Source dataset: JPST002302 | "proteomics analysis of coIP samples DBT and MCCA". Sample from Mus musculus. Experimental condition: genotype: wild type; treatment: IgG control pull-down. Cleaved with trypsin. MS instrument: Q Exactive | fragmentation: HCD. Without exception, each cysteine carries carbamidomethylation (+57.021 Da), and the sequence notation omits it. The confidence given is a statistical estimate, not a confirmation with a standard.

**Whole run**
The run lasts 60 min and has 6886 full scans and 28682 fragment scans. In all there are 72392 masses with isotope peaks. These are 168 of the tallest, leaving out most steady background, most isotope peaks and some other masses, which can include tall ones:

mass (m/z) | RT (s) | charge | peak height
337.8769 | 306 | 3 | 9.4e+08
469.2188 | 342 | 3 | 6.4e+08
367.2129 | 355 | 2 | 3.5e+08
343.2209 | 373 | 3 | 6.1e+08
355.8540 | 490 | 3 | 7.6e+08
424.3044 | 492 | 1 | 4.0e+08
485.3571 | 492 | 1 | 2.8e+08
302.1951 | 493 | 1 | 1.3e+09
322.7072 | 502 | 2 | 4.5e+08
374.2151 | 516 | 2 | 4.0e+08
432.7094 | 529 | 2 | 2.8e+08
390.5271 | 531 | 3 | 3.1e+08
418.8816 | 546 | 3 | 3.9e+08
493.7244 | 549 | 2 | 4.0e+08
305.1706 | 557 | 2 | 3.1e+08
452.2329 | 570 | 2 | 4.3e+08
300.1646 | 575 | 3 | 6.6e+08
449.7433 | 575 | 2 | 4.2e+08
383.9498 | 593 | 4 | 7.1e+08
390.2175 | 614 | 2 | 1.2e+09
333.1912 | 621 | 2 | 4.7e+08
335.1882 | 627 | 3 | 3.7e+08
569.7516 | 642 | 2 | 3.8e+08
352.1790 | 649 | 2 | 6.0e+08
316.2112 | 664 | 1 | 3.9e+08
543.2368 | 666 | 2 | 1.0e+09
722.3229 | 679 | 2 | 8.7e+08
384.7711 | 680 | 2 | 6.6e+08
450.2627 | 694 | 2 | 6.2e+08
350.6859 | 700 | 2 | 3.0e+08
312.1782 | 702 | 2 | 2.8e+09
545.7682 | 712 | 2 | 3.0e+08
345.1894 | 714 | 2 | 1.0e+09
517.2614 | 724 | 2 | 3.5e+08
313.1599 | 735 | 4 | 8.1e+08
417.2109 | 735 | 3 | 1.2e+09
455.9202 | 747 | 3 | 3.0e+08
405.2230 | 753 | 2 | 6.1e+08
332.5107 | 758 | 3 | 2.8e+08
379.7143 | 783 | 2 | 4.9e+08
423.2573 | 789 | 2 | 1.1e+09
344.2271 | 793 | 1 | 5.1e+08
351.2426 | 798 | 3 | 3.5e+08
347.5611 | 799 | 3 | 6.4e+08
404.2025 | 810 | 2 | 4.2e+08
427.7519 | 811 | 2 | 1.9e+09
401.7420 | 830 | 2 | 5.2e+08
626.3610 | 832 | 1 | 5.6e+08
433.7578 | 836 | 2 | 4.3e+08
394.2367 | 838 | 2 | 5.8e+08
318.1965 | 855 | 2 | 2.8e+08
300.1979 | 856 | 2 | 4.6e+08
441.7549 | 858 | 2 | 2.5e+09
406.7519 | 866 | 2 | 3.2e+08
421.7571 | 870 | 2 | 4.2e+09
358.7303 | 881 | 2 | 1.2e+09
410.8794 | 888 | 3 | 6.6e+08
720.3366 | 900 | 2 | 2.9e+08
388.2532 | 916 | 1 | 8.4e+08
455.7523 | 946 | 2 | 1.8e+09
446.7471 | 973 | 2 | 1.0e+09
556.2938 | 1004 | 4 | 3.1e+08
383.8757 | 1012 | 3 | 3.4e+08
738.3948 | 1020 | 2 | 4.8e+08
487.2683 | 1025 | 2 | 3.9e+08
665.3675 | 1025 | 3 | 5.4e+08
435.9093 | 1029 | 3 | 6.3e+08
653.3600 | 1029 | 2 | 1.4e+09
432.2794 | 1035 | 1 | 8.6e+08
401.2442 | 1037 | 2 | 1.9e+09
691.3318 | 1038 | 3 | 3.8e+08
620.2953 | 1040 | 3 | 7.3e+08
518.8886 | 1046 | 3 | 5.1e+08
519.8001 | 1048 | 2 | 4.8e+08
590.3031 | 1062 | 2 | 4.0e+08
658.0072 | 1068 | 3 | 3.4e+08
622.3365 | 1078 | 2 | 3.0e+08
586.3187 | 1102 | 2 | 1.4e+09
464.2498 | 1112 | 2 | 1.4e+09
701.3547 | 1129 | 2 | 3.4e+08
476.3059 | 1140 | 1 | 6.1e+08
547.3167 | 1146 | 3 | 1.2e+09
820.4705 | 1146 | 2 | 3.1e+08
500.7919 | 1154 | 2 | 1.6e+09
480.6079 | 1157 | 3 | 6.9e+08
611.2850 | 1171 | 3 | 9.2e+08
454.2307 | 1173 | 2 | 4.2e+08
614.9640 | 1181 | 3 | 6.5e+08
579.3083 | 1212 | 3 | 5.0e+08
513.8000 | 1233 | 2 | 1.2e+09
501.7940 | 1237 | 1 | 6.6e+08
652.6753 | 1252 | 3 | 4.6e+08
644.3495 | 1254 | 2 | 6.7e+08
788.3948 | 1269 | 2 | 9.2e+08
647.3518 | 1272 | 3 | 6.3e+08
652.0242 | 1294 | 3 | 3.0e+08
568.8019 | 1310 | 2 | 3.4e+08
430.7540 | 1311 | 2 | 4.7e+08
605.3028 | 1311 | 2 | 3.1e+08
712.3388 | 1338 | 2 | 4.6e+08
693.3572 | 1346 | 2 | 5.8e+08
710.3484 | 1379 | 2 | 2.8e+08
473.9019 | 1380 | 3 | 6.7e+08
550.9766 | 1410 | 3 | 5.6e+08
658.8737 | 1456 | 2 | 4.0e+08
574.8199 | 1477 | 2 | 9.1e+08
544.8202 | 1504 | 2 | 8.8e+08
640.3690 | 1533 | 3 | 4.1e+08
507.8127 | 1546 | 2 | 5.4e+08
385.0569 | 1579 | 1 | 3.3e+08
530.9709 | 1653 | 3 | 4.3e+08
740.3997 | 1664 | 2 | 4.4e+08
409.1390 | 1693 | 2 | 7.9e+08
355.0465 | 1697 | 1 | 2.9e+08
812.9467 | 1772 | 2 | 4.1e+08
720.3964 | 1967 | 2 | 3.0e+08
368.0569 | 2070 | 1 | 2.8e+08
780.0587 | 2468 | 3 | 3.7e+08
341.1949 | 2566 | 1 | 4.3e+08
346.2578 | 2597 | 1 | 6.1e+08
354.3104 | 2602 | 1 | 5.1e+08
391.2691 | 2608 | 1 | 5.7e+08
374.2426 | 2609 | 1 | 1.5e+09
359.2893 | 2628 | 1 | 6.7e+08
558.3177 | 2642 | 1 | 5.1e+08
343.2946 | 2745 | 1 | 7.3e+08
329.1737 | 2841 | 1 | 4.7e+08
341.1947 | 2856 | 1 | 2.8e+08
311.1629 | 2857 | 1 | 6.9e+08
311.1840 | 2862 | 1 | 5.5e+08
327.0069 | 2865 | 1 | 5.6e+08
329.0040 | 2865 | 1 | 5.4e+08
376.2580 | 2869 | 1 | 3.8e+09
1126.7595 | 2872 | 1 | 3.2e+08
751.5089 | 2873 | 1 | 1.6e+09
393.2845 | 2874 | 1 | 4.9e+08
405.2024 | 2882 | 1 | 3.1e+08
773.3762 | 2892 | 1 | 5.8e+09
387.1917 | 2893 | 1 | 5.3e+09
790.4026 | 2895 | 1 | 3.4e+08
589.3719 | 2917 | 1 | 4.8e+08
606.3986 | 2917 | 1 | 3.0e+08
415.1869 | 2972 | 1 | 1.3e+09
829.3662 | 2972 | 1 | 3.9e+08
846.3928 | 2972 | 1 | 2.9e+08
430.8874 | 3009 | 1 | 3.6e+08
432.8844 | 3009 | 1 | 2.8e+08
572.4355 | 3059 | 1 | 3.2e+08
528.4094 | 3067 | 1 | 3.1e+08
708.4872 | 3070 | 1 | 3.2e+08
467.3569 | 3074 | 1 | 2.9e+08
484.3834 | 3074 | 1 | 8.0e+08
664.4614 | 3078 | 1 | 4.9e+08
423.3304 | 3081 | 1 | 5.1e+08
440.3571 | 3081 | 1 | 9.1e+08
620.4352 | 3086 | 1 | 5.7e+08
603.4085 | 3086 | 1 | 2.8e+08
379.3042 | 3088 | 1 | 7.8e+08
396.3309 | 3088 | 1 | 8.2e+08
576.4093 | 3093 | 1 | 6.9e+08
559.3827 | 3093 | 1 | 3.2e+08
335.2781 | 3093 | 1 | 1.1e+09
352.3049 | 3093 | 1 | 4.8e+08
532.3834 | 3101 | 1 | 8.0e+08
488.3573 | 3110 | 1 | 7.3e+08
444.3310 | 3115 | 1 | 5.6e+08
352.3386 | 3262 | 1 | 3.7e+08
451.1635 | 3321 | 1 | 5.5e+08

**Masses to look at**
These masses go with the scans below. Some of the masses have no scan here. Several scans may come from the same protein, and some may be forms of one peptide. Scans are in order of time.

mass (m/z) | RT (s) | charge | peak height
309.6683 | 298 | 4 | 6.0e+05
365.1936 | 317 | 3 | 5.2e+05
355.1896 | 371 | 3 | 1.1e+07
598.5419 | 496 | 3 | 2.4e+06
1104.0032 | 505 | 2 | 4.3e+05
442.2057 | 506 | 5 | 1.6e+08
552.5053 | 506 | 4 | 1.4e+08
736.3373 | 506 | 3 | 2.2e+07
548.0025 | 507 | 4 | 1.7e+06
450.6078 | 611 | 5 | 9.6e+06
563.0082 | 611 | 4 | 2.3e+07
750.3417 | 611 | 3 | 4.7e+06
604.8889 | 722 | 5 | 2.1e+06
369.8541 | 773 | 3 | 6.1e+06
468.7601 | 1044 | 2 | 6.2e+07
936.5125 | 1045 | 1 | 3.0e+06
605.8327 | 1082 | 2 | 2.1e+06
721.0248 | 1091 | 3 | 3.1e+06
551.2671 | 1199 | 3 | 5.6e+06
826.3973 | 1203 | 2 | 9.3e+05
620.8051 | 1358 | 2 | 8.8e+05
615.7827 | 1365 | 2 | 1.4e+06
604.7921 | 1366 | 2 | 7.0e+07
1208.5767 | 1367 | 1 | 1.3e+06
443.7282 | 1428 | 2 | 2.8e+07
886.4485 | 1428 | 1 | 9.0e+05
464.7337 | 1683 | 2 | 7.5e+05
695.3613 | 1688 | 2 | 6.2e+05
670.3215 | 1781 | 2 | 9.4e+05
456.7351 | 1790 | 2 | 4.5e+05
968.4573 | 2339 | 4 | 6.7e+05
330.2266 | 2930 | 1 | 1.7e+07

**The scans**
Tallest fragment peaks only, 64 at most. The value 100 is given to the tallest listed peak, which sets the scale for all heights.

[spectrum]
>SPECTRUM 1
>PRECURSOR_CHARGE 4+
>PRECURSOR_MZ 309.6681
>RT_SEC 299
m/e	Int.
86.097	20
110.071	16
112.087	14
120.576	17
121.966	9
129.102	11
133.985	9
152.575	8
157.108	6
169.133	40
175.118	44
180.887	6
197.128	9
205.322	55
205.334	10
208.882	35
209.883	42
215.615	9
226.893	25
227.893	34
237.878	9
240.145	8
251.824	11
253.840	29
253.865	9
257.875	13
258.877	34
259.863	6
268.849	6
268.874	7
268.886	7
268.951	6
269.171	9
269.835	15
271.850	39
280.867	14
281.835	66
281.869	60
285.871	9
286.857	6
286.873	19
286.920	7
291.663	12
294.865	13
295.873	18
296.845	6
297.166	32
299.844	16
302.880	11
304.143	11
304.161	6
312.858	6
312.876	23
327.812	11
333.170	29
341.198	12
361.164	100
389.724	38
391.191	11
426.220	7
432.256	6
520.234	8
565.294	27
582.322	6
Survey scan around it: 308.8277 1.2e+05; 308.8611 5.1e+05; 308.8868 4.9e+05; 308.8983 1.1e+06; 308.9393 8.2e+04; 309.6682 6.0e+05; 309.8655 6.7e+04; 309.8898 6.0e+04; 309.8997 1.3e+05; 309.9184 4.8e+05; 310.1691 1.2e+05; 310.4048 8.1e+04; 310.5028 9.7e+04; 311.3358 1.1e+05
Peptide matches: {"RM[+15.9949]GPPVGGHRR": "99%"}
Identified fragments: 110.07 imm(H); 112.09 imm(R-NH3); 152.58 b2(2+); 157.11 y1-H2O; 175.12 y1; 240.15 b2-CH4SO; 291.66 y5(2+); 297.17 b3-CH4SO; 304.14 b2; 333.17 a3; 341.20 y6(2+); 361.16 b3; 389.72 y7(2+); 565.29 y5-NH3; 582.32 y5

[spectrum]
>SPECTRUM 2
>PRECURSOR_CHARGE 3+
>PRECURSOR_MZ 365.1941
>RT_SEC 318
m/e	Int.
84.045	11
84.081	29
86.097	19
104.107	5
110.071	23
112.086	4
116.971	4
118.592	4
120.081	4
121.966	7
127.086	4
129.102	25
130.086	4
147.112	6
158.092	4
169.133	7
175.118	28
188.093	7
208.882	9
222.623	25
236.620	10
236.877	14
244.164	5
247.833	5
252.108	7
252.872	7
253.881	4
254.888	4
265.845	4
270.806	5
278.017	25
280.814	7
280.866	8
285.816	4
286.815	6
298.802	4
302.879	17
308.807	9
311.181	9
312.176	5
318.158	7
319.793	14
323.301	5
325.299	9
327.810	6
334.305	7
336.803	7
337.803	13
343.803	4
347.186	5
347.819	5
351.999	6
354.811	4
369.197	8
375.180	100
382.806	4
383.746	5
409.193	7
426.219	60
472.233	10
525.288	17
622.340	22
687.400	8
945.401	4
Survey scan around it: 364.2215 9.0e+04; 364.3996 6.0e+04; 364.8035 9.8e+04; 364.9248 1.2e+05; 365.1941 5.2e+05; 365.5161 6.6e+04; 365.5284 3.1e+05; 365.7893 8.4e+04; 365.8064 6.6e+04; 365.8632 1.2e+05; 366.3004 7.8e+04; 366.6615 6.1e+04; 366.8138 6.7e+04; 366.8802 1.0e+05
Peptide matches: {"R[+14.0157]M[+15.9949]GPPVGGHR": "90%"}
Identified fragments: 110.07 imm(H); 112.09 imm(R-NH3); 158.09 y1-NH3; 175.12 y1; 188.09 b3(2+); 236.62 b4(2+); 252.11 int. GGH; 311.18 b3-CH4SO; 312.18 y2; 318.16 b2; 347.19 a3; 369.20 y3; 375.18 b3; 409.19 y4-NH3; 426.22 y4; 472.23 b4; 525.29 y5; 622.34 y6

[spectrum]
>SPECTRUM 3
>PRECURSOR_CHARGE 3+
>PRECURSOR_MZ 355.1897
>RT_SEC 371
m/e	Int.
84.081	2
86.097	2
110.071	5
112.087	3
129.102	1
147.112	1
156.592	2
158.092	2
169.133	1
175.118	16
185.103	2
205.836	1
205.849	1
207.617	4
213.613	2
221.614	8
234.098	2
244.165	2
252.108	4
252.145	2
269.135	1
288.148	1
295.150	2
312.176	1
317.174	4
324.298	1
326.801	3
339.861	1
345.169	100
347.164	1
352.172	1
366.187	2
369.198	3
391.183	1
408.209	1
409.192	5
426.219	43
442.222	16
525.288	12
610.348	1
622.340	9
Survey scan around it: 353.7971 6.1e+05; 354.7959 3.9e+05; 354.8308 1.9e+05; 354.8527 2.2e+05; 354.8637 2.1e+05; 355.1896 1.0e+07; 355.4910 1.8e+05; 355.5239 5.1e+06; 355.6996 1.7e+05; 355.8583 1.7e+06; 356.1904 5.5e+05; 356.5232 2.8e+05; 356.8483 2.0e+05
Relative to scan 2, this peptide measures about 30.01 Da lighter. Shared peaks include that scan's y1, y2, y3, y4, y5 and y6. Moved by the same mass, divided by the ion's charge: scan 2's b2 to 288.15, b3 to 345.17, b4 to 442.22, b4(2+) to 221.61.
Peptide matches: {"RMGPPVGGHR": "99%"}
Identified fragments: 110.07 imm(H); 112.09 imm(R-NH3); 156.59 y2(2+); 158.09 y1-NH3; 175.12 y1; 185.10 y3(2+); 213.61 y4(2+); 221.61 b4(2+); 252.11 int. GGH; 288.15 b2; 295.15 y2-NH3; 312.18 y2; 317.17 a3; 345.17 b3; 352.17 y3-NH3; 369.20 y3; 408.21 y4-H2O; 409.19 y4-NH3; 426.22 y4; 442.22 b4; 525.29 y5; 622.34 y6

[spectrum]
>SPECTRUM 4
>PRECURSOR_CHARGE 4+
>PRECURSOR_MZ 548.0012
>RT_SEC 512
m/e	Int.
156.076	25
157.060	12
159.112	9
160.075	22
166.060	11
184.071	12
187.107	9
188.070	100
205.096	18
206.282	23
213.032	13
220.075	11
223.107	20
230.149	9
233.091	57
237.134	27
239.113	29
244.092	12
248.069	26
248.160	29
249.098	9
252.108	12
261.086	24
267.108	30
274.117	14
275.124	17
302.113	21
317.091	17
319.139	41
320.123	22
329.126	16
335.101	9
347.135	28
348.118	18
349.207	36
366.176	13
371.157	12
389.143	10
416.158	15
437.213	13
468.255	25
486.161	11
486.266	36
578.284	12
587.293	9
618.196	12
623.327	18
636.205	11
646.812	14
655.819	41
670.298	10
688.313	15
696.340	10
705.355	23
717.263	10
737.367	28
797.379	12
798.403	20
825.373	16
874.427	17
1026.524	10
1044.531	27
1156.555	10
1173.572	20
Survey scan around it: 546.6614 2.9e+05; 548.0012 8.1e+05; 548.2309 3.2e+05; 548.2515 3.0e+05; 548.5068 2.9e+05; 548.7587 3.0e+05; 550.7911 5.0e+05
Peptide matches: {"NS[-18.0106]YSCSVVHEGLHNHHTTK": "80%", "NSYS[-18.0106]CSVVHEGLHNHHTTK": "10%"}
The site of the modification is ambiguous.
Identified fragments (top candidate): 156.08 a2; 159.11 int. SV-CO; 166.06 b2-H2O; 184.07 b2; 187.11 int. SV; 205.10 int. S[-18.0106]Y-CO; 220.08 int. SC-CO; 230.15 y2-H2O; 233.09 int. S[-18.0106]Y; 237.13 int. VH; 239.11 int. HT; 248.07 int. SC; 248.16 y2; 249.10 int. HE-H2O; 252.11 int. HN; 267.11 int. HE; 275.12 int. HH; 302.11 int. S[-18.0106]YS-H2O; 317.09 int. SCS-H2O; 319.14 a3; 320.12 int. S[-18.0106]YS; 329.13 b3-H2O; 335.10 int. SCS; 347.14 b3; 349.21 y3; 366.18 int. VHE; 416.16 b4-H2O; 437.21 int. HEGL; 468.26 y4-H2O; 486.27 y4; 578.28 y10-H2O(2+); 587.29 y10(2+); 623.33 y5; 646.81 y11-H2O(2+); 655.82 y11(2+); 705.36 y12(2+); 737.37 y6; 798.40 y14(2+); 874.43 y7; 1026.52 y9-H2O; 1044.53 y9; 1156.56 y10-NH3; 1173.57 y10

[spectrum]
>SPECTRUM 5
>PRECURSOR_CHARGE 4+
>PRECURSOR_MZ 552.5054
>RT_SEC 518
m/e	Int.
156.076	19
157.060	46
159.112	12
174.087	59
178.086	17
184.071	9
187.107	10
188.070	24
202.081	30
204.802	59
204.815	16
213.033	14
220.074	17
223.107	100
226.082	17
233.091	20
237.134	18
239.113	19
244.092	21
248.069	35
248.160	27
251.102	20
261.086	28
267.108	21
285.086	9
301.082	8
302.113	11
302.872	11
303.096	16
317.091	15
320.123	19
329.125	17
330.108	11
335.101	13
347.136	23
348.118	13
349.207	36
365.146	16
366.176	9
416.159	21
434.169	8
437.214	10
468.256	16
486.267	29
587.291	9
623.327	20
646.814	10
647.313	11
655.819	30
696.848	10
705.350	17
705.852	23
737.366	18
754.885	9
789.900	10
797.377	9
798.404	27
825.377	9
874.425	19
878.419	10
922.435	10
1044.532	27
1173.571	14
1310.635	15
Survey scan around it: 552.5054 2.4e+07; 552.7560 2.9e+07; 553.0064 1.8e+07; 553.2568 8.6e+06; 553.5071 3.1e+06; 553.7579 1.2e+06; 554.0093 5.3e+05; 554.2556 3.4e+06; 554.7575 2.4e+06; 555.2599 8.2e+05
Peptide matches: {"NSYSCSVVHEGLHNHHTTK": "99%"}
Identified fragments: 159.11 int. SV-CO; 174.09 a2; 184.07 b2-H2O; 187.11 int. SV; 202.08 b2; 220.07 int. SC-CO; 223.11 int. SY-CO; 233.09 int. SY-H2O; 237.13 int. VH; 239.11 int. HT; 248.07 int. SC; 248.16 y2; 251.10 int. SY; 267.11 int. HE; 317.09 int. SCS-H2O; 335.10 int. SCS; 347.14 b3-H2O; 348.12 b3-NH3; 349.21 y3; 365.15 b3; 366.18 int. VHE; 434.17 b4-H2O; 437.21 int. HEGL; 468.26 y4-H2O; 486.27 y4; 587.29 y10(2+); 623.33 y5; 646.81 y11-H2O(2+); 647.31 y11-NH3(2+); 655.82 y11(2+); 705.35 y12(2+); 705.85 y12(2+) 13C; 737.37 y6; 754.89 y13(2+); 798.40 y14(2+); 874.43 y7; 878.42 y15(2+); 1044.53 y9; 1173.57 y10; 1310.64 y11

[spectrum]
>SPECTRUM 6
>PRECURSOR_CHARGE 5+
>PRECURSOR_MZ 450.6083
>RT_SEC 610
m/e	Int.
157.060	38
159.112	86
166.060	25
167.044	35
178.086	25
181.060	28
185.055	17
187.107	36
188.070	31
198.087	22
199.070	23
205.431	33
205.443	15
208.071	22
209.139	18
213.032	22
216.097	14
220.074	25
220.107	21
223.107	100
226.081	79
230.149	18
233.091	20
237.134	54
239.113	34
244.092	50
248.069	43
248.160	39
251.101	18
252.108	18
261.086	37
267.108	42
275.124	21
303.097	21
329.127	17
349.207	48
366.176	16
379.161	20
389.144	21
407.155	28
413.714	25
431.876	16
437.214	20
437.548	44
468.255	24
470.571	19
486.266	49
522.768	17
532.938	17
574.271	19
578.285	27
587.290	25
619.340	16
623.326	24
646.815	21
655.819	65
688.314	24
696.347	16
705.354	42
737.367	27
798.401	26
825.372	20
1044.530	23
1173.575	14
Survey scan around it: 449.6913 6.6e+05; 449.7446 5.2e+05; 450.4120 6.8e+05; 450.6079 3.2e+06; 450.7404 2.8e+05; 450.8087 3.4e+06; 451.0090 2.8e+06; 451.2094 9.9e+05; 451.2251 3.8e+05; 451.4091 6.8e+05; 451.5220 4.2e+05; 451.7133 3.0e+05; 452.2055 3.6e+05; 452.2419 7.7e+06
Against scan 5, the neutral mass is about 42.01 Da heavier. Recurring here: scan 5's y5, y6, y9, y10, y10(2+), y11(2+), y12(2+) and y14(2+). Moved by the same mass: that scan's b2 to 244.09, b3 to 407.16.
Peptide matches: {"[+42.0106]-NSYSCSVVHEGLHNHHTTK": "90%"}
Identified fragments: 157.06 b1; 159.11 int. SV-CO; 187.11 int. SV; 209.14 int. VH-CO; 216.10 a2; 220.07 int. SC-CO; 223.11 int. SY-CO; 226.08 b2-H2O; 230.15 y2-H2O; 233.09 int. SY-H2O; 237.13 int. VH; 239.11 int. HT; 244.09 b2; 248.07 int. SC; 248.16 y2; 251.10 int. SY; 252.11 int. HN; 267.11 int. HE; 275.12 int. HH; 349.21 y3; 366.18 int. VHE; 379.16 a3; 389.14 b3-H2O; 407.16 b3; 437.21 int. HEGL; 437.55 y11(3+); 468.26 y4-H2O; 470.57 y12(3+); 486.27 y4; 522.77 y9(2+); 578.29 y10-H2O(2+); 587.29 y10(2+); 623.33 y5; 646.82 y11-H2O(2+); 655.82 y11(2+); 696.35 y12-H2O(2+); 705.35 y12(2+); 737.37 y6; 798.40 y14(2+); 1044.53 y9; 1173.58 y10

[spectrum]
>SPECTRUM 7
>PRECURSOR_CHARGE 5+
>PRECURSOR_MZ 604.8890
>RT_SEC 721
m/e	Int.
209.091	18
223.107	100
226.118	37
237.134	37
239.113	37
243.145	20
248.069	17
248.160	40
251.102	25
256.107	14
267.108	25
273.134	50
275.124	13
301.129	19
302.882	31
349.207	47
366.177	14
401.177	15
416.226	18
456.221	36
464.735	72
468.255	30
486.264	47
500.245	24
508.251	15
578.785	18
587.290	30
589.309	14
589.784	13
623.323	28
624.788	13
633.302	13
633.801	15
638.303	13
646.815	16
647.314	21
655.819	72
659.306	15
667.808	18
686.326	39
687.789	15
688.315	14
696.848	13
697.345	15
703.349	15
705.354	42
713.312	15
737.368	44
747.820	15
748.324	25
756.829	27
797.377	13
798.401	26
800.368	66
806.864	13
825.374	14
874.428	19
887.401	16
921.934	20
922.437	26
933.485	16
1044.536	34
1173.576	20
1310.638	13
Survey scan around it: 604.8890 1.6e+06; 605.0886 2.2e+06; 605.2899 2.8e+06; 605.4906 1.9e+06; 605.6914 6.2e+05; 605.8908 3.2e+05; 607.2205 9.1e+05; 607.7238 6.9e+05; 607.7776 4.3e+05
Compared with scan 5, the neutral mass is about 813.42 Da heavier. Recurring here: scan 5's y7, y9, y10, y10(2+), y11, y11(2+), y12(2+) and y14(2+).
Peptide matches: {"KNWVERN[+0.9840]SYSCSVVHEGLHNHHTTK": "80%", "KN[+0.9840]WVERNSYSCSVVHEGLHNHHTTK": "10%"}
The site of the modification is ambiguous.
Identified fragments (top candidate): 223.11 int. SY-CO; 226.12 b2-NH3; 237.13 int. VH; 239.11 int. HT; 243.15 b2; 248.07 int. SC; 248.16 y2; 251.10 int. SY; 267.11 int. HE; 273.13 int. NW-CO; 275.12 int. HH; 301.13 int. NW; 349.21 y3; 366.18 int. VHE; 401.18 int. ERN[+0.9840]; 456.22 b7-NH3(2+); 464.74 b7(2+); 468.26 y4-H2O; 486.26 y4; 500.25 int. VERN[+0.9840]; 508.25 b8(2+); 587.29 y10(2+); 589.78 b9(2+); 623.32 y5; 624.79 b10-NH3(2+); 633.30 b10(2+); 633.80 b10(2+) 13C; 646.82 y11-H2O(2+); 647.31 y11-H2O(2+) 13C; 655.82 y11(2+); 696.85 y12-NH3(2+); 697.35 y12-NH3(2+) 13C; 705.35 y12(2+); 713.31 b11(2+); 737.37 y6; 747.82 b12-H2O(2+); 748.32 b12-H2O(2+) 13C; 756.83 b12(2+); 798.40 y14(2+); 874.43 y7; 921.93 y16(2+); 922.44 y16(2+) 13C; 1044.54 y9; 1173.58 y10; 1310.64 y11

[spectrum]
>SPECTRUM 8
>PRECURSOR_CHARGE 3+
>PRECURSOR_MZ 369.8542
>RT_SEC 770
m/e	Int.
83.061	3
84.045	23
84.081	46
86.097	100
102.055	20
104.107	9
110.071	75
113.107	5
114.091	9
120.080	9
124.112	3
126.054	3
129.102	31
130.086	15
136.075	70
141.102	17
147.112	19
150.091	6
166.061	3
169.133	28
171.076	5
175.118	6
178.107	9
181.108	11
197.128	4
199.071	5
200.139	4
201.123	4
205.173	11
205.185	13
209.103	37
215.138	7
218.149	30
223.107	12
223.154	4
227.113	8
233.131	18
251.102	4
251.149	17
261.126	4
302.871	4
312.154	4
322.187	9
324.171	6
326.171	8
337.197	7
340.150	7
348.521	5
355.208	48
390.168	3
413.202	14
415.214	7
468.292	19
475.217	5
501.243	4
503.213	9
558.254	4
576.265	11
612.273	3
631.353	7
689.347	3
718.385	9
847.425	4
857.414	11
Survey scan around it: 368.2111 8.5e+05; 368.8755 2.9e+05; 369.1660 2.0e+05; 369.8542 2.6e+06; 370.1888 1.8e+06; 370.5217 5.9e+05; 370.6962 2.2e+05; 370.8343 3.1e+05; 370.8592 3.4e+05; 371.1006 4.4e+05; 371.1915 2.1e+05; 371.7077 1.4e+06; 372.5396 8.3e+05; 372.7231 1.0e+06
Peptide matches: {"M[+15.9949]LESYLHAK": "99%"}
Identified fragments: 84.05 imm(E-H2O); 84.08 imm(K-NH3); 86.10 imm(L/I); 102.06 imm(E); 110.07 imm(H); 129.10 y1-H2O; 130.09 y1-NH3; 136.08 imm(Y); 147.11 y1; 178.11 y3(2+); 181.11 int. HA-CO; 197.13 b2-CH4SO; 200.14 y2-H2O; 201.12 y2-NH3; 209.10 int. HA; 218.15 y2; 223.11 int. SY-CO; 223.15 int. LH-CO; 233.13 a2; 251.10 int. SY; 251.15 int. LH; 261.13 b2; 322.19 int. LHA; 326.17 b3-CH4SO; 337.20 y3-H2O; 348.52 prec-CH4SO(3+); 355.21 y3; 390.17 b3; 413.20 b4-CH4SO; 415.21 y7-H2O(2+); 468.29 y4; 501.24 int. SYLH; 576.27 b5-CH4SO; 631.35 y5; 689.35 b6-CH4SO; 718.39 y6; 847.43 y7

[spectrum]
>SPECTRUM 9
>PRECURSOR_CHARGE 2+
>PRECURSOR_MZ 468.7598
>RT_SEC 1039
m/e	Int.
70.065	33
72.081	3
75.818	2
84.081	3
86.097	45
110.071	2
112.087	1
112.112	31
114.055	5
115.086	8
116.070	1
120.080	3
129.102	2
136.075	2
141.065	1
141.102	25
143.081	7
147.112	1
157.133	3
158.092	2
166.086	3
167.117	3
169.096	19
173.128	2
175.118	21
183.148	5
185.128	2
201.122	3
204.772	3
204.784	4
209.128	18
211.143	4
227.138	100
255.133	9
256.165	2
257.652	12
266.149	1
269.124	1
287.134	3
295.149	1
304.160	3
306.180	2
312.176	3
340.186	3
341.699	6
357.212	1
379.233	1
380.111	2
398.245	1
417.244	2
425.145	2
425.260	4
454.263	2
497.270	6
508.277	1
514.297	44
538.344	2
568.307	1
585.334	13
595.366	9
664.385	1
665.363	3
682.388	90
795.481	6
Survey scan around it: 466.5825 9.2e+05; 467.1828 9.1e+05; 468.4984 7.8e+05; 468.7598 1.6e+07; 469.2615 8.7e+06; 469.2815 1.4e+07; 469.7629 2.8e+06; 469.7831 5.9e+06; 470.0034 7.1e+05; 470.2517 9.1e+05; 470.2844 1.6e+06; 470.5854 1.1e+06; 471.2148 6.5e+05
Peptide matches: {"[+26.0157]-DLPAPIER": "90%"}
Identified fragments: 70.07 imm(P); 86.10 imm(L/I); 112.09 imm(R-NH3); 114.06 a1; 141.10 int. PA-CO; 158.09 y1-NH3; 169.10 int. PA; 175.12 y1; 183.15 int. LP-CO; 211.14 int. LP; 227.14 a2; 255.13 b2; 257.65 y4(2+); 266.15 int. PAP; 287.13 y2-NH3; 304.16 y2; 340.19 int. PIE; 341.70 y6(2+); 379.23 int. LPAP; 417.24 y3; 497.27 y4-NH3; 508.28 int. PAPIE; 514.30 y4; 568.31 y5-NH3; 585.33 y5; 665.36 y6-NH3; 682.39 y6

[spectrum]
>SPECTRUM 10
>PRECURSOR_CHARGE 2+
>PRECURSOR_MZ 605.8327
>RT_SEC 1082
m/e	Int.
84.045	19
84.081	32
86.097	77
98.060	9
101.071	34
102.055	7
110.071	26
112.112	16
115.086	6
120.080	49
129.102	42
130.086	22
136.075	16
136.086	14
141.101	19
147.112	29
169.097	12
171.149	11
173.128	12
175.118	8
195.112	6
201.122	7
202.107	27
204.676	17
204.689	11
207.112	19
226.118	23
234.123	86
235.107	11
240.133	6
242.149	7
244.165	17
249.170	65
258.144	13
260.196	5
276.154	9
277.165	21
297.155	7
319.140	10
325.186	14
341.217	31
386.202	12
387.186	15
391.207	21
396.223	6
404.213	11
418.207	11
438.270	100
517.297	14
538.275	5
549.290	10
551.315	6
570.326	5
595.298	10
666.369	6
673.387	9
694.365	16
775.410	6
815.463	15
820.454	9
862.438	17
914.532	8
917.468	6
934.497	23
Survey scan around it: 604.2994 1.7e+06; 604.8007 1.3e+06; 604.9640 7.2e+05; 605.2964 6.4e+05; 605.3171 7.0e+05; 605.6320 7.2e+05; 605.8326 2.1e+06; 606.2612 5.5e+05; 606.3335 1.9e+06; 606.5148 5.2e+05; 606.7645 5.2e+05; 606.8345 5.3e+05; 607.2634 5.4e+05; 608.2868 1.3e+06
Peptide matches: {"[+26.0157]-IHNFGVIQEK": "85%"}
Identified fragments: 84.05 imm(E-H2O); 84.08 imm(K-NH3); 86.10 imm(L/I); 101.07 imm(Q); 102.06 imm(E); 110.07 imm(H); 112.11 a1; 120.08 imm(F); 129.10 y1-H2O; 130.09 y1-NH3; 147.11 y1; 249.17 a2; 258.14 y2-H2O; 276.15 y2; 277.17 b2; 319.14 int. NFG; 341.22 int. VIQ; 386.20 y3-H2O; 387.19 y3-NH3; 391.21 b3; 404.21 y3; 418.21 int. NFGV; 517.30 y4; 538.28 b4; 595.30 b5; 666.37 a6; 673.39 y6; 694.37 b6; 820.45 y7; 917.47 y8-NH3; 934.50 y8

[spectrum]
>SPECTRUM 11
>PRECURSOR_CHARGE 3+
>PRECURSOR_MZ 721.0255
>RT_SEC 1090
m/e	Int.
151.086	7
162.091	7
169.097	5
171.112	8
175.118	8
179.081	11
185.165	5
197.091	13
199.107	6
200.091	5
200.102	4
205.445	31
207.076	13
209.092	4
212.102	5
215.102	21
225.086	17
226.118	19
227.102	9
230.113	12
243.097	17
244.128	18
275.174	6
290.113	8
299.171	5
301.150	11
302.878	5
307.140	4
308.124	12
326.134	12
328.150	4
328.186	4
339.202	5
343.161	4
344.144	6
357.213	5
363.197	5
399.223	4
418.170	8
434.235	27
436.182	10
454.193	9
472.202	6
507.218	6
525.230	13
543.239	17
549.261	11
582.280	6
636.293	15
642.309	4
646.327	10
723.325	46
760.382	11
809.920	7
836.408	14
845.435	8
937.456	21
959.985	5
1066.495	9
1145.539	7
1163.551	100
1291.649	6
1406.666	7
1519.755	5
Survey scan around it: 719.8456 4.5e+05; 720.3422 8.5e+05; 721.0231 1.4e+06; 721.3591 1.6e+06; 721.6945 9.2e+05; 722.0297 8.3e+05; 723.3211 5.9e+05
Peptide matches: {"[+42.0106]-EATQAVLDKPETLSSDASTR": "80%"}
Identified fragments: 171.11 int. AV; 175.12 y1; 199.11 int. PE-CO; 200.10 int. QA; 209.09 int. PE-H2O; 212.10 int. TQ-H2O; 215.10 a2; 225.09 b2-H2O; 227.10 int. PE; 230.11 int. TQ; 243.10 b2; 244.13 int. DK; 299.17 int. QAV; 301.15 int. ATQ; 326.13 b3-H2O; 328.15 int. PET; 328.19 int. VLD; 344.14 b3; 357.21 int. LDK; 363.20 y3; 399.22 int. AVLD; 434.24 y4; 454.19 b4-H2O; 472.20 b4; 525.23 b5-H2O; 543.24 b5; 549.26 y5; 582.28 y11(2+); 636.29 y6; 642.31 b6; 646.33 y12(2+); 723.33 y7; 760.38 y14(2+); 809.92 y15(2+); 836.41 y8; 845.44 y16(2+); 937.46 y9; 959.99 y18(2+); 1066.50 y10; 1145.54 y11-H2O; 1163.55 y11; 1291.65 y12; 1406.67 y13; 1519.76 y14

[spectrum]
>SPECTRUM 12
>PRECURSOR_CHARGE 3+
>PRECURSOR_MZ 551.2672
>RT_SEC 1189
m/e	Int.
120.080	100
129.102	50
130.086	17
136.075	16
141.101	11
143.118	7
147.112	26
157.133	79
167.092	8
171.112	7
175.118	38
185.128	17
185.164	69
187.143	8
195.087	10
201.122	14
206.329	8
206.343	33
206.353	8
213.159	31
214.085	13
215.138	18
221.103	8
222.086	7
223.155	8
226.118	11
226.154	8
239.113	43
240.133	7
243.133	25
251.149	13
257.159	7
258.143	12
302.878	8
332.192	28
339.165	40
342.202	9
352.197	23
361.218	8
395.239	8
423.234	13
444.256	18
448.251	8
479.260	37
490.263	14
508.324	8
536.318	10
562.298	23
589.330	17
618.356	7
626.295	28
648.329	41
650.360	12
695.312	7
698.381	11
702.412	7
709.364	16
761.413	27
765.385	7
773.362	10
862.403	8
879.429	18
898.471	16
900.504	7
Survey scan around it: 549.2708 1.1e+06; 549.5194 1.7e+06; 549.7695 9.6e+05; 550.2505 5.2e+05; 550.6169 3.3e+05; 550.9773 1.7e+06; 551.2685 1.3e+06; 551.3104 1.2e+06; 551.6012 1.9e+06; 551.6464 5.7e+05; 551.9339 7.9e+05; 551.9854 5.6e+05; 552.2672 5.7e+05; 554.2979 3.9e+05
Peptide matches: {"AITHLNN[+0.9840]NFM[+15.9949]FGQK": "85%", "AITHLNNN[+0.9840]FM[+15.9949]FGQK": "10%", "AITHLN[+0.9840]NNFM[+15.9949]FGQK": "5%"}
The site of the modification is ambiguous.
Identified fragments (top candidate): 120.08 imm(F); 129.10 y1-H2O; 130.09 y1-NH3; 147.11 y1; 157.13 a2; 185.13 b2; 240.13 y4(2+); 257.16 y2-H2O; 258.14 y2-NH3; 332.19 y3; 352.20 int. ITH; 395.24 a4; 423.23 b4; 479.26 y4; 508.32 a5; 536.32 b5; 562.30 y5-CH4SO; 626.30 y5; 650.36 b6; 709.36 y6-CH4SO; 765.39 b7; 773.36 y6; 862.40 b8-NH3; 879.43 b8

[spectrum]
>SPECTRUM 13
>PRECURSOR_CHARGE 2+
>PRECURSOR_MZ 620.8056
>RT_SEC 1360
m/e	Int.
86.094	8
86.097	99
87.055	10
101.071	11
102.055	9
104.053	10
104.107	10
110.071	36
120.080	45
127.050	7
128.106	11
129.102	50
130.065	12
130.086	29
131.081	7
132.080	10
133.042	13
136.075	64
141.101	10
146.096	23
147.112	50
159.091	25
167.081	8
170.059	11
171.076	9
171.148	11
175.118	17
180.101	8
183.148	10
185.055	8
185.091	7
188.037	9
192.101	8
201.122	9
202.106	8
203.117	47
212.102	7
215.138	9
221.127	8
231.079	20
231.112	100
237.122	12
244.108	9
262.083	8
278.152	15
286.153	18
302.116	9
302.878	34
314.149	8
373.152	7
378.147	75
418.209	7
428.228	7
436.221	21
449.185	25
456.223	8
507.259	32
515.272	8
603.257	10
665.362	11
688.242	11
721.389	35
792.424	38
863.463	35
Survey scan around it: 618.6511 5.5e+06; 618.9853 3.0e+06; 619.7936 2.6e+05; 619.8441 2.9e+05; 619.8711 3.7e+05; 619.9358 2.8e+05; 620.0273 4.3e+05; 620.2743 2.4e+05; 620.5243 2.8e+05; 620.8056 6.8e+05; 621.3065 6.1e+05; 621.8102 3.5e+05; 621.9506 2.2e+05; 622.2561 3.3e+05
Peptide matches: {"[+26.0157]-FGM[+15.9949]AATLAGTMK": "90%"}
Identified fragments: 86.10 imm(L/I); 104.05 imm(M); 120.08 imm(F); 129.10 y1-H2O; 130.09 y1-NH3; 146.10 a1; 147.11 y1; 203.12 a2; 215.14 int. TL; 231.11 b2; 278.15 y2; 314.15 b3-CH4SO; 378.15 b3; 418.21 y4-H2O; 436.22 y4; 449.19 b4; 456.22 b5-CH4SO; 507.26 y5; 603.26 b6-H2O; 721.39 y7; 792.42 y8; 863.46 y9

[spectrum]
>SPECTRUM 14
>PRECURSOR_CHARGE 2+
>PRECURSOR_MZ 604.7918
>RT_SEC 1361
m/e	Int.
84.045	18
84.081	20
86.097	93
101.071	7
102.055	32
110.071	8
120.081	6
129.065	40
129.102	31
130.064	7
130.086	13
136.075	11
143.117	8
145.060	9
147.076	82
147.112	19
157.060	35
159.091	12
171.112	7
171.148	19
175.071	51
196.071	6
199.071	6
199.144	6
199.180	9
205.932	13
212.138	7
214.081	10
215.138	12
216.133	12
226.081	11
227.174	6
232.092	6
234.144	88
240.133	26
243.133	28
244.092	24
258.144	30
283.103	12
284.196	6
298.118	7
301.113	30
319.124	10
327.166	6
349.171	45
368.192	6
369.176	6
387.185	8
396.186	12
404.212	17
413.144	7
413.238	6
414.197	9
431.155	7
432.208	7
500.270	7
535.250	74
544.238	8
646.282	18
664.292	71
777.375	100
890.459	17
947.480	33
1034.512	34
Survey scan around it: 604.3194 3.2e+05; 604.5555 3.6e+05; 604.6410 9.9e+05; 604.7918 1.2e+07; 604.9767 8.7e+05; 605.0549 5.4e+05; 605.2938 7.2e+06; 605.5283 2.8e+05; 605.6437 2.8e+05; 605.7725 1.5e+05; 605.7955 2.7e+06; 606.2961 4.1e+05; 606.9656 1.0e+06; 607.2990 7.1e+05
Peptide matches: {"SSSGLLEWDSK": "99%"}
Identified fragments: 84.05 imm(E-H2O); 84.08 imm(K-NH3); 86.10 imm(L/I); 102.06 imm(E); 129.10 y1-H2O; 130.09 y1-NH3; 143.12 int. GL-CO; 145.06 int. SG; 147.08 a2; 147.11 y1; 157.06 b2-H2O; 159.09 imm(W); 171.11 int. GL; 175.07 b2; 199.18 int. LL-CO; 214.08 int. SSG-H2O; 215.14 int. LE-CO; 216.13 y2-H2O; 227.17 int. LL; 232.09 int. SSG; 234.14 y2; 240.13 int. SGL-H2O; 243.13 int. LE; 244.09 b3-H2O; 258.14 int. SGL; 284.20 int. GLL; 301.11 b4-H2O; 319.12 b4; 349.17 y3; 404.21 a5; 413.14 int. EWD-H2O; 413.24 int. GLLE; 414.20 b5-H2O; 431.16 int. EWD; 432.21 b5; 535.25 y4; 544.24 int. LEWD; 646.28 y5-H2O; 664.29 y5; 777.38 y6; 890.46 y7; 947.48 y8; 1034.51 y9

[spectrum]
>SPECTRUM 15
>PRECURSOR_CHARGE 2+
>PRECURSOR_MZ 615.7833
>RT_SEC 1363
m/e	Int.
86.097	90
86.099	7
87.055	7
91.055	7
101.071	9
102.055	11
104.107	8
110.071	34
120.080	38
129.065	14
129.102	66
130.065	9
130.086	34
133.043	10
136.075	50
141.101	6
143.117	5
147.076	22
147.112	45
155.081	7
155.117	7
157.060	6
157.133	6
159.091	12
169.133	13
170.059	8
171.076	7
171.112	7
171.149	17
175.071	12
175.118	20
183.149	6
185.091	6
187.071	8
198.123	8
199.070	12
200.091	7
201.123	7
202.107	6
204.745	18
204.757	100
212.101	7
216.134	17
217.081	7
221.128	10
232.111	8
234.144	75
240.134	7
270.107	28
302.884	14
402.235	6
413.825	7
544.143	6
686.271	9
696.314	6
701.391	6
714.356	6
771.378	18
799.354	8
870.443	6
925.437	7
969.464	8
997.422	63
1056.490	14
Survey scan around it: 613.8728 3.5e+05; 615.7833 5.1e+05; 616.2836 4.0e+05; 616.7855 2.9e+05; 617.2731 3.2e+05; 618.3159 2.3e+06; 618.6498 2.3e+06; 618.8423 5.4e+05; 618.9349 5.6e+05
Compared with scan 14, this peptide measures about 21.98 Da heavier. Shared peaks include that scan's b2, y1 and y2. Moved by the same mass: scan 14's y5 to 686.27, y6 to 799.35, y8 to 969.46, y9 to 1056.49.
Peptide matches: {"SSSGLLEWDSK, carrying a sodium ion in place of a proton (+21.982 Da) at an undetermined site": "90%"}
Identified fragments: 86.10 imm(L/I); 129.10 y1-H2O; 130.09 y1-NH3; 147.08 a2; 147.11 y1; 157.06 b2-H2O; 159.09 imm(W); 175.07 b2; 216.13 y2-H2O; 234.14 y2; 686.27 y5; 696.31 b7; 799.35 y6; 969.46 y8; 997.42 b9; 1056.49 y9

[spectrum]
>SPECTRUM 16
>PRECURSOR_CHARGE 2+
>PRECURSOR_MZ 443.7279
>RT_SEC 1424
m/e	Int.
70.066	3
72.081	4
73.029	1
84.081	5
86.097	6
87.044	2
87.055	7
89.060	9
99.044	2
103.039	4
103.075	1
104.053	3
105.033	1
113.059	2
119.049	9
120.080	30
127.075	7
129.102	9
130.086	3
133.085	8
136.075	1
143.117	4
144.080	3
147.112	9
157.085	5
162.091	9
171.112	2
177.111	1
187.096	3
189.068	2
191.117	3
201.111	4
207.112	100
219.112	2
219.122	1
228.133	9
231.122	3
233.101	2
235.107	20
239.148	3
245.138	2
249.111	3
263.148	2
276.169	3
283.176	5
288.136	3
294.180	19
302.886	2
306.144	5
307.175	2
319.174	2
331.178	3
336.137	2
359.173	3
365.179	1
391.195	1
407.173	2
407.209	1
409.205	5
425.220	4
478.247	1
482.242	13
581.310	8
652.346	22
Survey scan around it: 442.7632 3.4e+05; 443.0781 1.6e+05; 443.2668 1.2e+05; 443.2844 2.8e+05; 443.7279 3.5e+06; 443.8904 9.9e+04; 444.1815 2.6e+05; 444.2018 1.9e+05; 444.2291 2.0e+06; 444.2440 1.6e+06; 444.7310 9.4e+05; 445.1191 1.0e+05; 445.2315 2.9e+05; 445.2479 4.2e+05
Peptide matches: {"SFAVGMFK": "99%"}
Identified fragments: 72.08 imm(V); 84.08 imm(K-NH3); 104.05 imm(M); 120.08 imm(F); 129.10 y1-H2O; 130.09 y1-NH3; 143.12 int. AV-CO; 147.11 y1; 171.11 int. AV; 189.07 int. GM; 191.12 int. FA-CO; 207.11 a2; 219.11 int. FA; 228.13 int. AVG; 235.11 b2; 276.17 y2-H2O; 288.14 b3-H2O; 294.18 y2; 306.14 b3; 336.14 int. GMF; 359.17 int. AVGM; 407.21 y3-H2O; 425.22 y3; 482.24 y4; 581.31 y5; 652.35 y6

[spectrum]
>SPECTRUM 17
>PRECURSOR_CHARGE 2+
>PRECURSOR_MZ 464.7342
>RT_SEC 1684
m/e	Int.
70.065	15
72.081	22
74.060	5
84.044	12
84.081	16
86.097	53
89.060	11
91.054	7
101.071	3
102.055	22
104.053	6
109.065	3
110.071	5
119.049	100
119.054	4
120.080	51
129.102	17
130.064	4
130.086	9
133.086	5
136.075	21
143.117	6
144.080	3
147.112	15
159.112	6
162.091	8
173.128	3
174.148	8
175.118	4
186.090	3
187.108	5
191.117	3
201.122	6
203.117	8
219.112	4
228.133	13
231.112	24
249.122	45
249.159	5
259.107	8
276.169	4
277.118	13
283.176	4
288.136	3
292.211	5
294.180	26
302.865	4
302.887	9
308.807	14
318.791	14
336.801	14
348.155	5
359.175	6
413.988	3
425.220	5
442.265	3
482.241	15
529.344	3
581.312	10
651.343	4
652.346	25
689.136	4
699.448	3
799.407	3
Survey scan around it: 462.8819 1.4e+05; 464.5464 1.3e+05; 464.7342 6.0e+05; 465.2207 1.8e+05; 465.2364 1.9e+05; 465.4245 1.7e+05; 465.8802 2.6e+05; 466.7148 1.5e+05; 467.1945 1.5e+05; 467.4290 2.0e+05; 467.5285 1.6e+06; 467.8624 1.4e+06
Compared with scan 16, this peptide measures about 42.01 Da heavier. Shared peaks include scan 16's y1, y2, y3, y4, y5 and y6. Shifted by that mass: scan 16's b2 to 277.12, b3 to 348.16.
Peptide matches: {"[+42.0106]-SFAVGMFK": "90%"}
Identified fragments: 72.08 imm(V); 84.08 imm(K-NH3); 102.06 a1; 104.05 imm(M); 120.08 imm(F); 129.10 y1-H2O; 130.09 y1-NH3; 147.11 y1; 228.13 int. AVG; 249.12 a2; 259.11 b2-H2O; 276.17 y2-H2O; 277.12 b2; 288.14 int. VGM; 294.18 y2; 348.16 b3; 359.18 int. AVGM; 425.22 y3; 482.24 y4; 581.31 y5; 652.35 y6; 799.41 y7

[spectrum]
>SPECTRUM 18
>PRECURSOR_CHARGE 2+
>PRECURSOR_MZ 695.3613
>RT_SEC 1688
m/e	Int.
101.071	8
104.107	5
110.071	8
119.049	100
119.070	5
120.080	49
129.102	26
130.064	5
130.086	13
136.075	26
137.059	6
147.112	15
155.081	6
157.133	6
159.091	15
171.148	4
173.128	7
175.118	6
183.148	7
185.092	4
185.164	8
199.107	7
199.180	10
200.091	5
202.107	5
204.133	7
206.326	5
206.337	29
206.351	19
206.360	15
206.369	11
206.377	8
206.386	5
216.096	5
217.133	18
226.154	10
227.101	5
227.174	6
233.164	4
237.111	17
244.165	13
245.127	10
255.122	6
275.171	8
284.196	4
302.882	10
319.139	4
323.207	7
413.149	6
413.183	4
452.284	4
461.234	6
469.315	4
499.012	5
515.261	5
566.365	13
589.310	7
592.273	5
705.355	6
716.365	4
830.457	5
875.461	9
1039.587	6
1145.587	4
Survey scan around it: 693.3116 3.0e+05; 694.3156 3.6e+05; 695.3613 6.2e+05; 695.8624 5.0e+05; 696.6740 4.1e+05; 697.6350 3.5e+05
Peptide matches: {"PFGNVGLLMGEAGK": "99%"}
Identified fragments: 120.08 imm(F); 129.10 y1-H2O; 130.09 y1-NH3; 147.11 y1; 204.13 y2; 217.13 a2; 245.13 b2; 275.17 y3; 284.20 int. GLL; 319.14 int. FGN; 461.23 y5; 515.26 b5; 592.27 y6; 705.36 y7; 875.46 y9; 1145.59 y12

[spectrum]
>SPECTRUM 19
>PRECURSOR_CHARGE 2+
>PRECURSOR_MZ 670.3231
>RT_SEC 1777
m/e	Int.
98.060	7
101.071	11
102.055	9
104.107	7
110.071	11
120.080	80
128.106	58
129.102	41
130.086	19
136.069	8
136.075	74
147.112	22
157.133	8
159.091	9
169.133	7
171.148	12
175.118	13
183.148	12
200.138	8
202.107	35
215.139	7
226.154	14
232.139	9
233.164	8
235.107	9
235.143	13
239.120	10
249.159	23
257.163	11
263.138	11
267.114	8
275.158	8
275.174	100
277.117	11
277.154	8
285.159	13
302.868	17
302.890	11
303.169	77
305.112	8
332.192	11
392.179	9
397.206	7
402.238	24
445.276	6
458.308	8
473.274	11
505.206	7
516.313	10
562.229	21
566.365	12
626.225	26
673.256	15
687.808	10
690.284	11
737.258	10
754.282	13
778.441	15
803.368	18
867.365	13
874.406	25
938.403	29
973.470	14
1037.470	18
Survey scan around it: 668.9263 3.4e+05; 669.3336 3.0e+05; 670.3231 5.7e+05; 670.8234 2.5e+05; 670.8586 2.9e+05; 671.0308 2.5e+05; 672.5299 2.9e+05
Peptide matches: {"[+42.0106]-LFVALQGCM[+15.9949]DK": "80%"}
Identified fragments: 101.07 imm(Q); 120.08 imm(F); 128.11 a1; 129.10 y1-H2O; 130.09 y1-NH3; 147.11 y1; 275.17 a2; 285.16 b2-H2O; 303.17 b2; 402.24 b3; 445.28 a4; 473.27 b4; 505.21 y4-CH4SO; 562.23 y5-CH4SO; 626.23 y5; 690.28 y6-CH4SO; 737.26 y6-NH3; 754.28 y6; 803.37 y7-CH4SO; 867.37 y7; 874.41 y8-CH4SO; 938.40 y8; 973.47 y9-CH4SO; 1037.47 y9

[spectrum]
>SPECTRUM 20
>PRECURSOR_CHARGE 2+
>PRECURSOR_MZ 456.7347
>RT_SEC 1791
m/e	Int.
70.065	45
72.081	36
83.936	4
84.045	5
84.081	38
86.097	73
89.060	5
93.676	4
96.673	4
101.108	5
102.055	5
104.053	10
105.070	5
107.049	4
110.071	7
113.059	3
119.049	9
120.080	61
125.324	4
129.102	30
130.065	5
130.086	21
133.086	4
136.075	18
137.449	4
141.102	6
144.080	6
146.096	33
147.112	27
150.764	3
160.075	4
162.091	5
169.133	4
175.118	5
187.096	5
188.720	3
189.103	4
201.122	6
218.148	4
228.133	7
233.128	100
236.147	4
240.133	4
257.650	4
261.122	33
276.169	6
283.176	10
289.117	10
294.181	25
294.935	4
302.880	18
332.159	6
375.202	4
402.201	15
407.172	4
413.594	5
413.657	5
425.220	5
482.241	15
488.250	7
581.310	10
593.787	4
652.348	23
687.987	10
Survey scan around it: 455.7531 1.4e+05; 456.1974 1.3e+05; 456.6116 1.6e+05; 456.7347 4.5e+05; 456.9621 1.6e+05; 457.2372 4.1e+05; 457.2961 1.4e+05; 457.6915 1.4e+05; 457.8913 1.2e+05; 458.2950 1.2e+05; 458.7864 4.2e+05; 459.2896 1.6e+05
Compared with scan 16, this peptide measures about 26.01 Da heavier. Shared peaks include that scan's y1, y2, y3, y4, y5 and y6. Shifted by that mass: scan 16's b2 to 261.12, b3 to 332.16.
Peptide matches: {"[+26.0157]-SFAVGMFK": "85%"}
Identified fragments: 72.08 imm(V); 84.08 imm(K-NH3); 101.11 imm(K); 104.05 imm(M); 120.08 imm(F); 129.10 y1-H2O; 130.09 y1-NH3; 147.11 y1; 228.13 int. AVG; 233.13 a2; 261.12 b2; 276.17 y2-H2O; 294.18 y2; 332.16 b3; 375.20 int. FAVG; 425.22 y3; 482.24 y4; 488.25 b5; 581.31 y5; 652.35 y6

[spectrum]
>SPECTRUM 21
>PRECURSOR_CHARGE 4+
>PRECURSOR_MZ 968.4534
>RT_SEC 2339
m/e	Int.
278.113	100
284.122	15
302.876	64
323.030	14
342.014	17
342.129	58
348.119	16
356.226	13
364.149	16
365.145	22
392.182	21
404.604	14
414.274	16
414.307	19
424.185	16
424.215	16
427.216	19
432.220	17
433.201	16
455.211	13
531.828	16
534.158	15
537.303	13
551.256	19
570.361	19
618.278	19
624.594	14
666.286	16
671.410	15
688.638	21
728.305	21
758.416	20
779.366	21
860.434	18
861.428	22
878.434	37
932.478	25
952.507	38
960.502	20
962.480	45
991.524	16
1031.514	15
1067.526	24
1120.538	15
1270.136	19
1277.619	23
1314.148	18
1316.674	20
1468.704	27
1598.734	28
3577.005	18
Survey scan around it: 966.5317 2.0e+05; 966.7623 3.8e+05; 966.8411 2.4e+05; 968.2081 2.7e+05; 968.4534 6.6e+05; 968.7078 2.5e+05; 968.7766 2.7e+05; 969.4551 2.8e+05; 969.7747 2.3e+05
Peptide matches: {"KQVTLTCMVTDFMPEDIYVEWTNN[+0.9840]GKTELNYK via the M+2 peak": "90%"}
Identified fragments: 342.13 int. PED; 356.23 b3; 364.15 int. TDF; 392.18 int. DIY; 424.22 y3; 455.21 int. PEDI; 537.30 y4; 570.36 b5; 618.28 int. PEDIY; 671.41 b6; 952.51 y8; 962.48 b8; 1067.53 y9; 1277.62 b11; 1468.70 y12

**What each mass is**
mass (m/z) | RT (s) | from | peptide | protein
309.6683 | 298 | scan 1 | RM[+15.9949]GPPVGGHRR | Hnrnpl
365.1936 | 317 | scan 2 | R[+14.0157]M[+15.9949]GPPVGGHR | Hnrnpl
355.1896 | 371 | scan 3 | RMGPPVGGHR | Hnrnpl
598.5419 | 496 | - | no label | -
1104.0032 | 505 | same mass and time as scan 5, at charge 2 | NSYSCSVVHEGLHNHHTTK | Ighg2a (or a close relative)
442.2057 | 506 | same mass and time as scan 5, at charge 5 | NSYSCSVVHEGLHNHHTTK | Ighg2a (or a close relative)
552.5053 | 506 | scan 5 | NSYSCSVVHEGLHNHHTTK | Ighg2a (or a close relative)
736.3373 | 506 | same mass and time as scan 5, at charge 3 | NSYSCSVVHEGLHNHHTTK | Ighg2a (or a close relative)
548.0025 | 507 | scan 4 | NS[-18.0106]YSCSVVHEGLHNHHTTK (site uncertain) | Ighg2a (or a close relative)
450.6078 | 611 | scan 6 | [+42.0106]-NSYSCSVVHEGLHNHHTTK | Ighg2a (or a close relative)
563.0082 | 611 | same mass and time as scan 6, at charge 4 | [+42.0106]-NSYSCSVVHEGLHNHHTTK | Ighg2a (or a close relative)
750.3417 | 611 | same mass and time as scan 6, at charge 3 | [+42.0106]-NSYSCSVVHEGLHNHHTTK | Ighg2a (or a close relative)
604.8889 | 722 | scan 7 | KNWVERN[+0.9840]SYSCSVVHEGLHNHHTTK (site uncertain) | Ighg2a (or a close relative)
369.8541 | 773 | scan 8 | M[+15.9949]LESYLHAK | Carm1
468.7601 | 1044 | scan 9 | [+26.0157]-DLPAPIER | Ighg2a (or a close relative)
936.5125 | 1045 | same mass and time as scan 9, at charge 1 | [+26.0157]-DLPAPIER | Ighg2a (or a close relative)
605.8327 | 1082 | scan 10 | [+26.0157]-IHNFGVIQEK | Acadvl
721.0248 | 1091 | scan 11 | [+42.0106]-EATQAVLDKPETLSSDASTR (uncertain) | Acadvl, if the peptide is right
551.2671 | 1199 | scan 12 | AITHLNN[+0.9840]NFM[+15.9949]FGQK (site uncertain) | Hnrnpl
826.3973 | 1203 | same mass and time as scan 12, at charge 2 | AITHLNN[+0.9840]NFM[+15.9949]FGQK (site uncertain) | Hnrnpl
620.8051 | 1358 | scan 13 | [+26.0157]-FGM[+15.9949]AATLAGTMK | Acadvl
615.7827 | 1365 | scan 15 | SSSGLLEWDSK with a sodium ion in place of a proton (+21.982 Da) (unlocalised) | Hnrnpl
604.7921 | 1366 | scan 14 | SSSGLLEWDSK | Hnrnpl
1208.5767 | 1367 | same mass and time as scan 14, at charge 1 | SSSGLLEWDSK | Hnrnpl
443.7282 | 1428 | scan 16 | SFAVGMFK | Acadvl
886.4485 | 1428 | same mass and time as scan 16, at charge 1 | SFAVGMFK | Acadvl
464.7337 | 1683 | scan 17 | [+42.0106]-SFAVGMFK | Acadvl
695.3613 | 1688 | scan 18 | PFGNVGLLMGEAGK | Acadvl
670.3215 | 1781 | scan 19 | [+42.0106]-LFVALQGCM[+15.9949]DK (uncertain) | Acadvl, if the peptide is right
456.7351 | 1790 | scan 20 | [+26.0157]-SFAVGMFK | Acadvl
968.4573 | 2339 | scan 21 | KQVTLTCMVTDFMPEDIYVEWTNN[+0.9840]GKTELNYK via the M+2 peak | Ighg2a (or a close relative)
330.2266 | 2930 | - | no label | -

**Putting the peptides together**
- Scans 1, 2, 3, 12, 14 and 15: 4 peptides of Heterogeneous nuclear ribonucleoprotein L (Hnrnpl, Q8R081). These scans cover residues 341-351, 432-445 and 539-549 of its 586 residues.
- Scans 4, 5, 6, 7, 9 and 21: 4 peptides of Immunoglobulin heavy constant gamma 2A (Ighg2a, P01865). These scans cover residues 209-216, 243-274 and 297-321 of its 398 residues. Each could also come from a close relative.
- Scans 10, 13, 16, 17, 18 and 20: 4 peptides of Very long-chain specific acyl-CoA dehydrogenase, mitochondrial (Acadvl, P50544). These scans cover residues 73-80, 343-354, 374-383 and 495-508 of its 656 residues. Scans 11 and 19 may belong here too.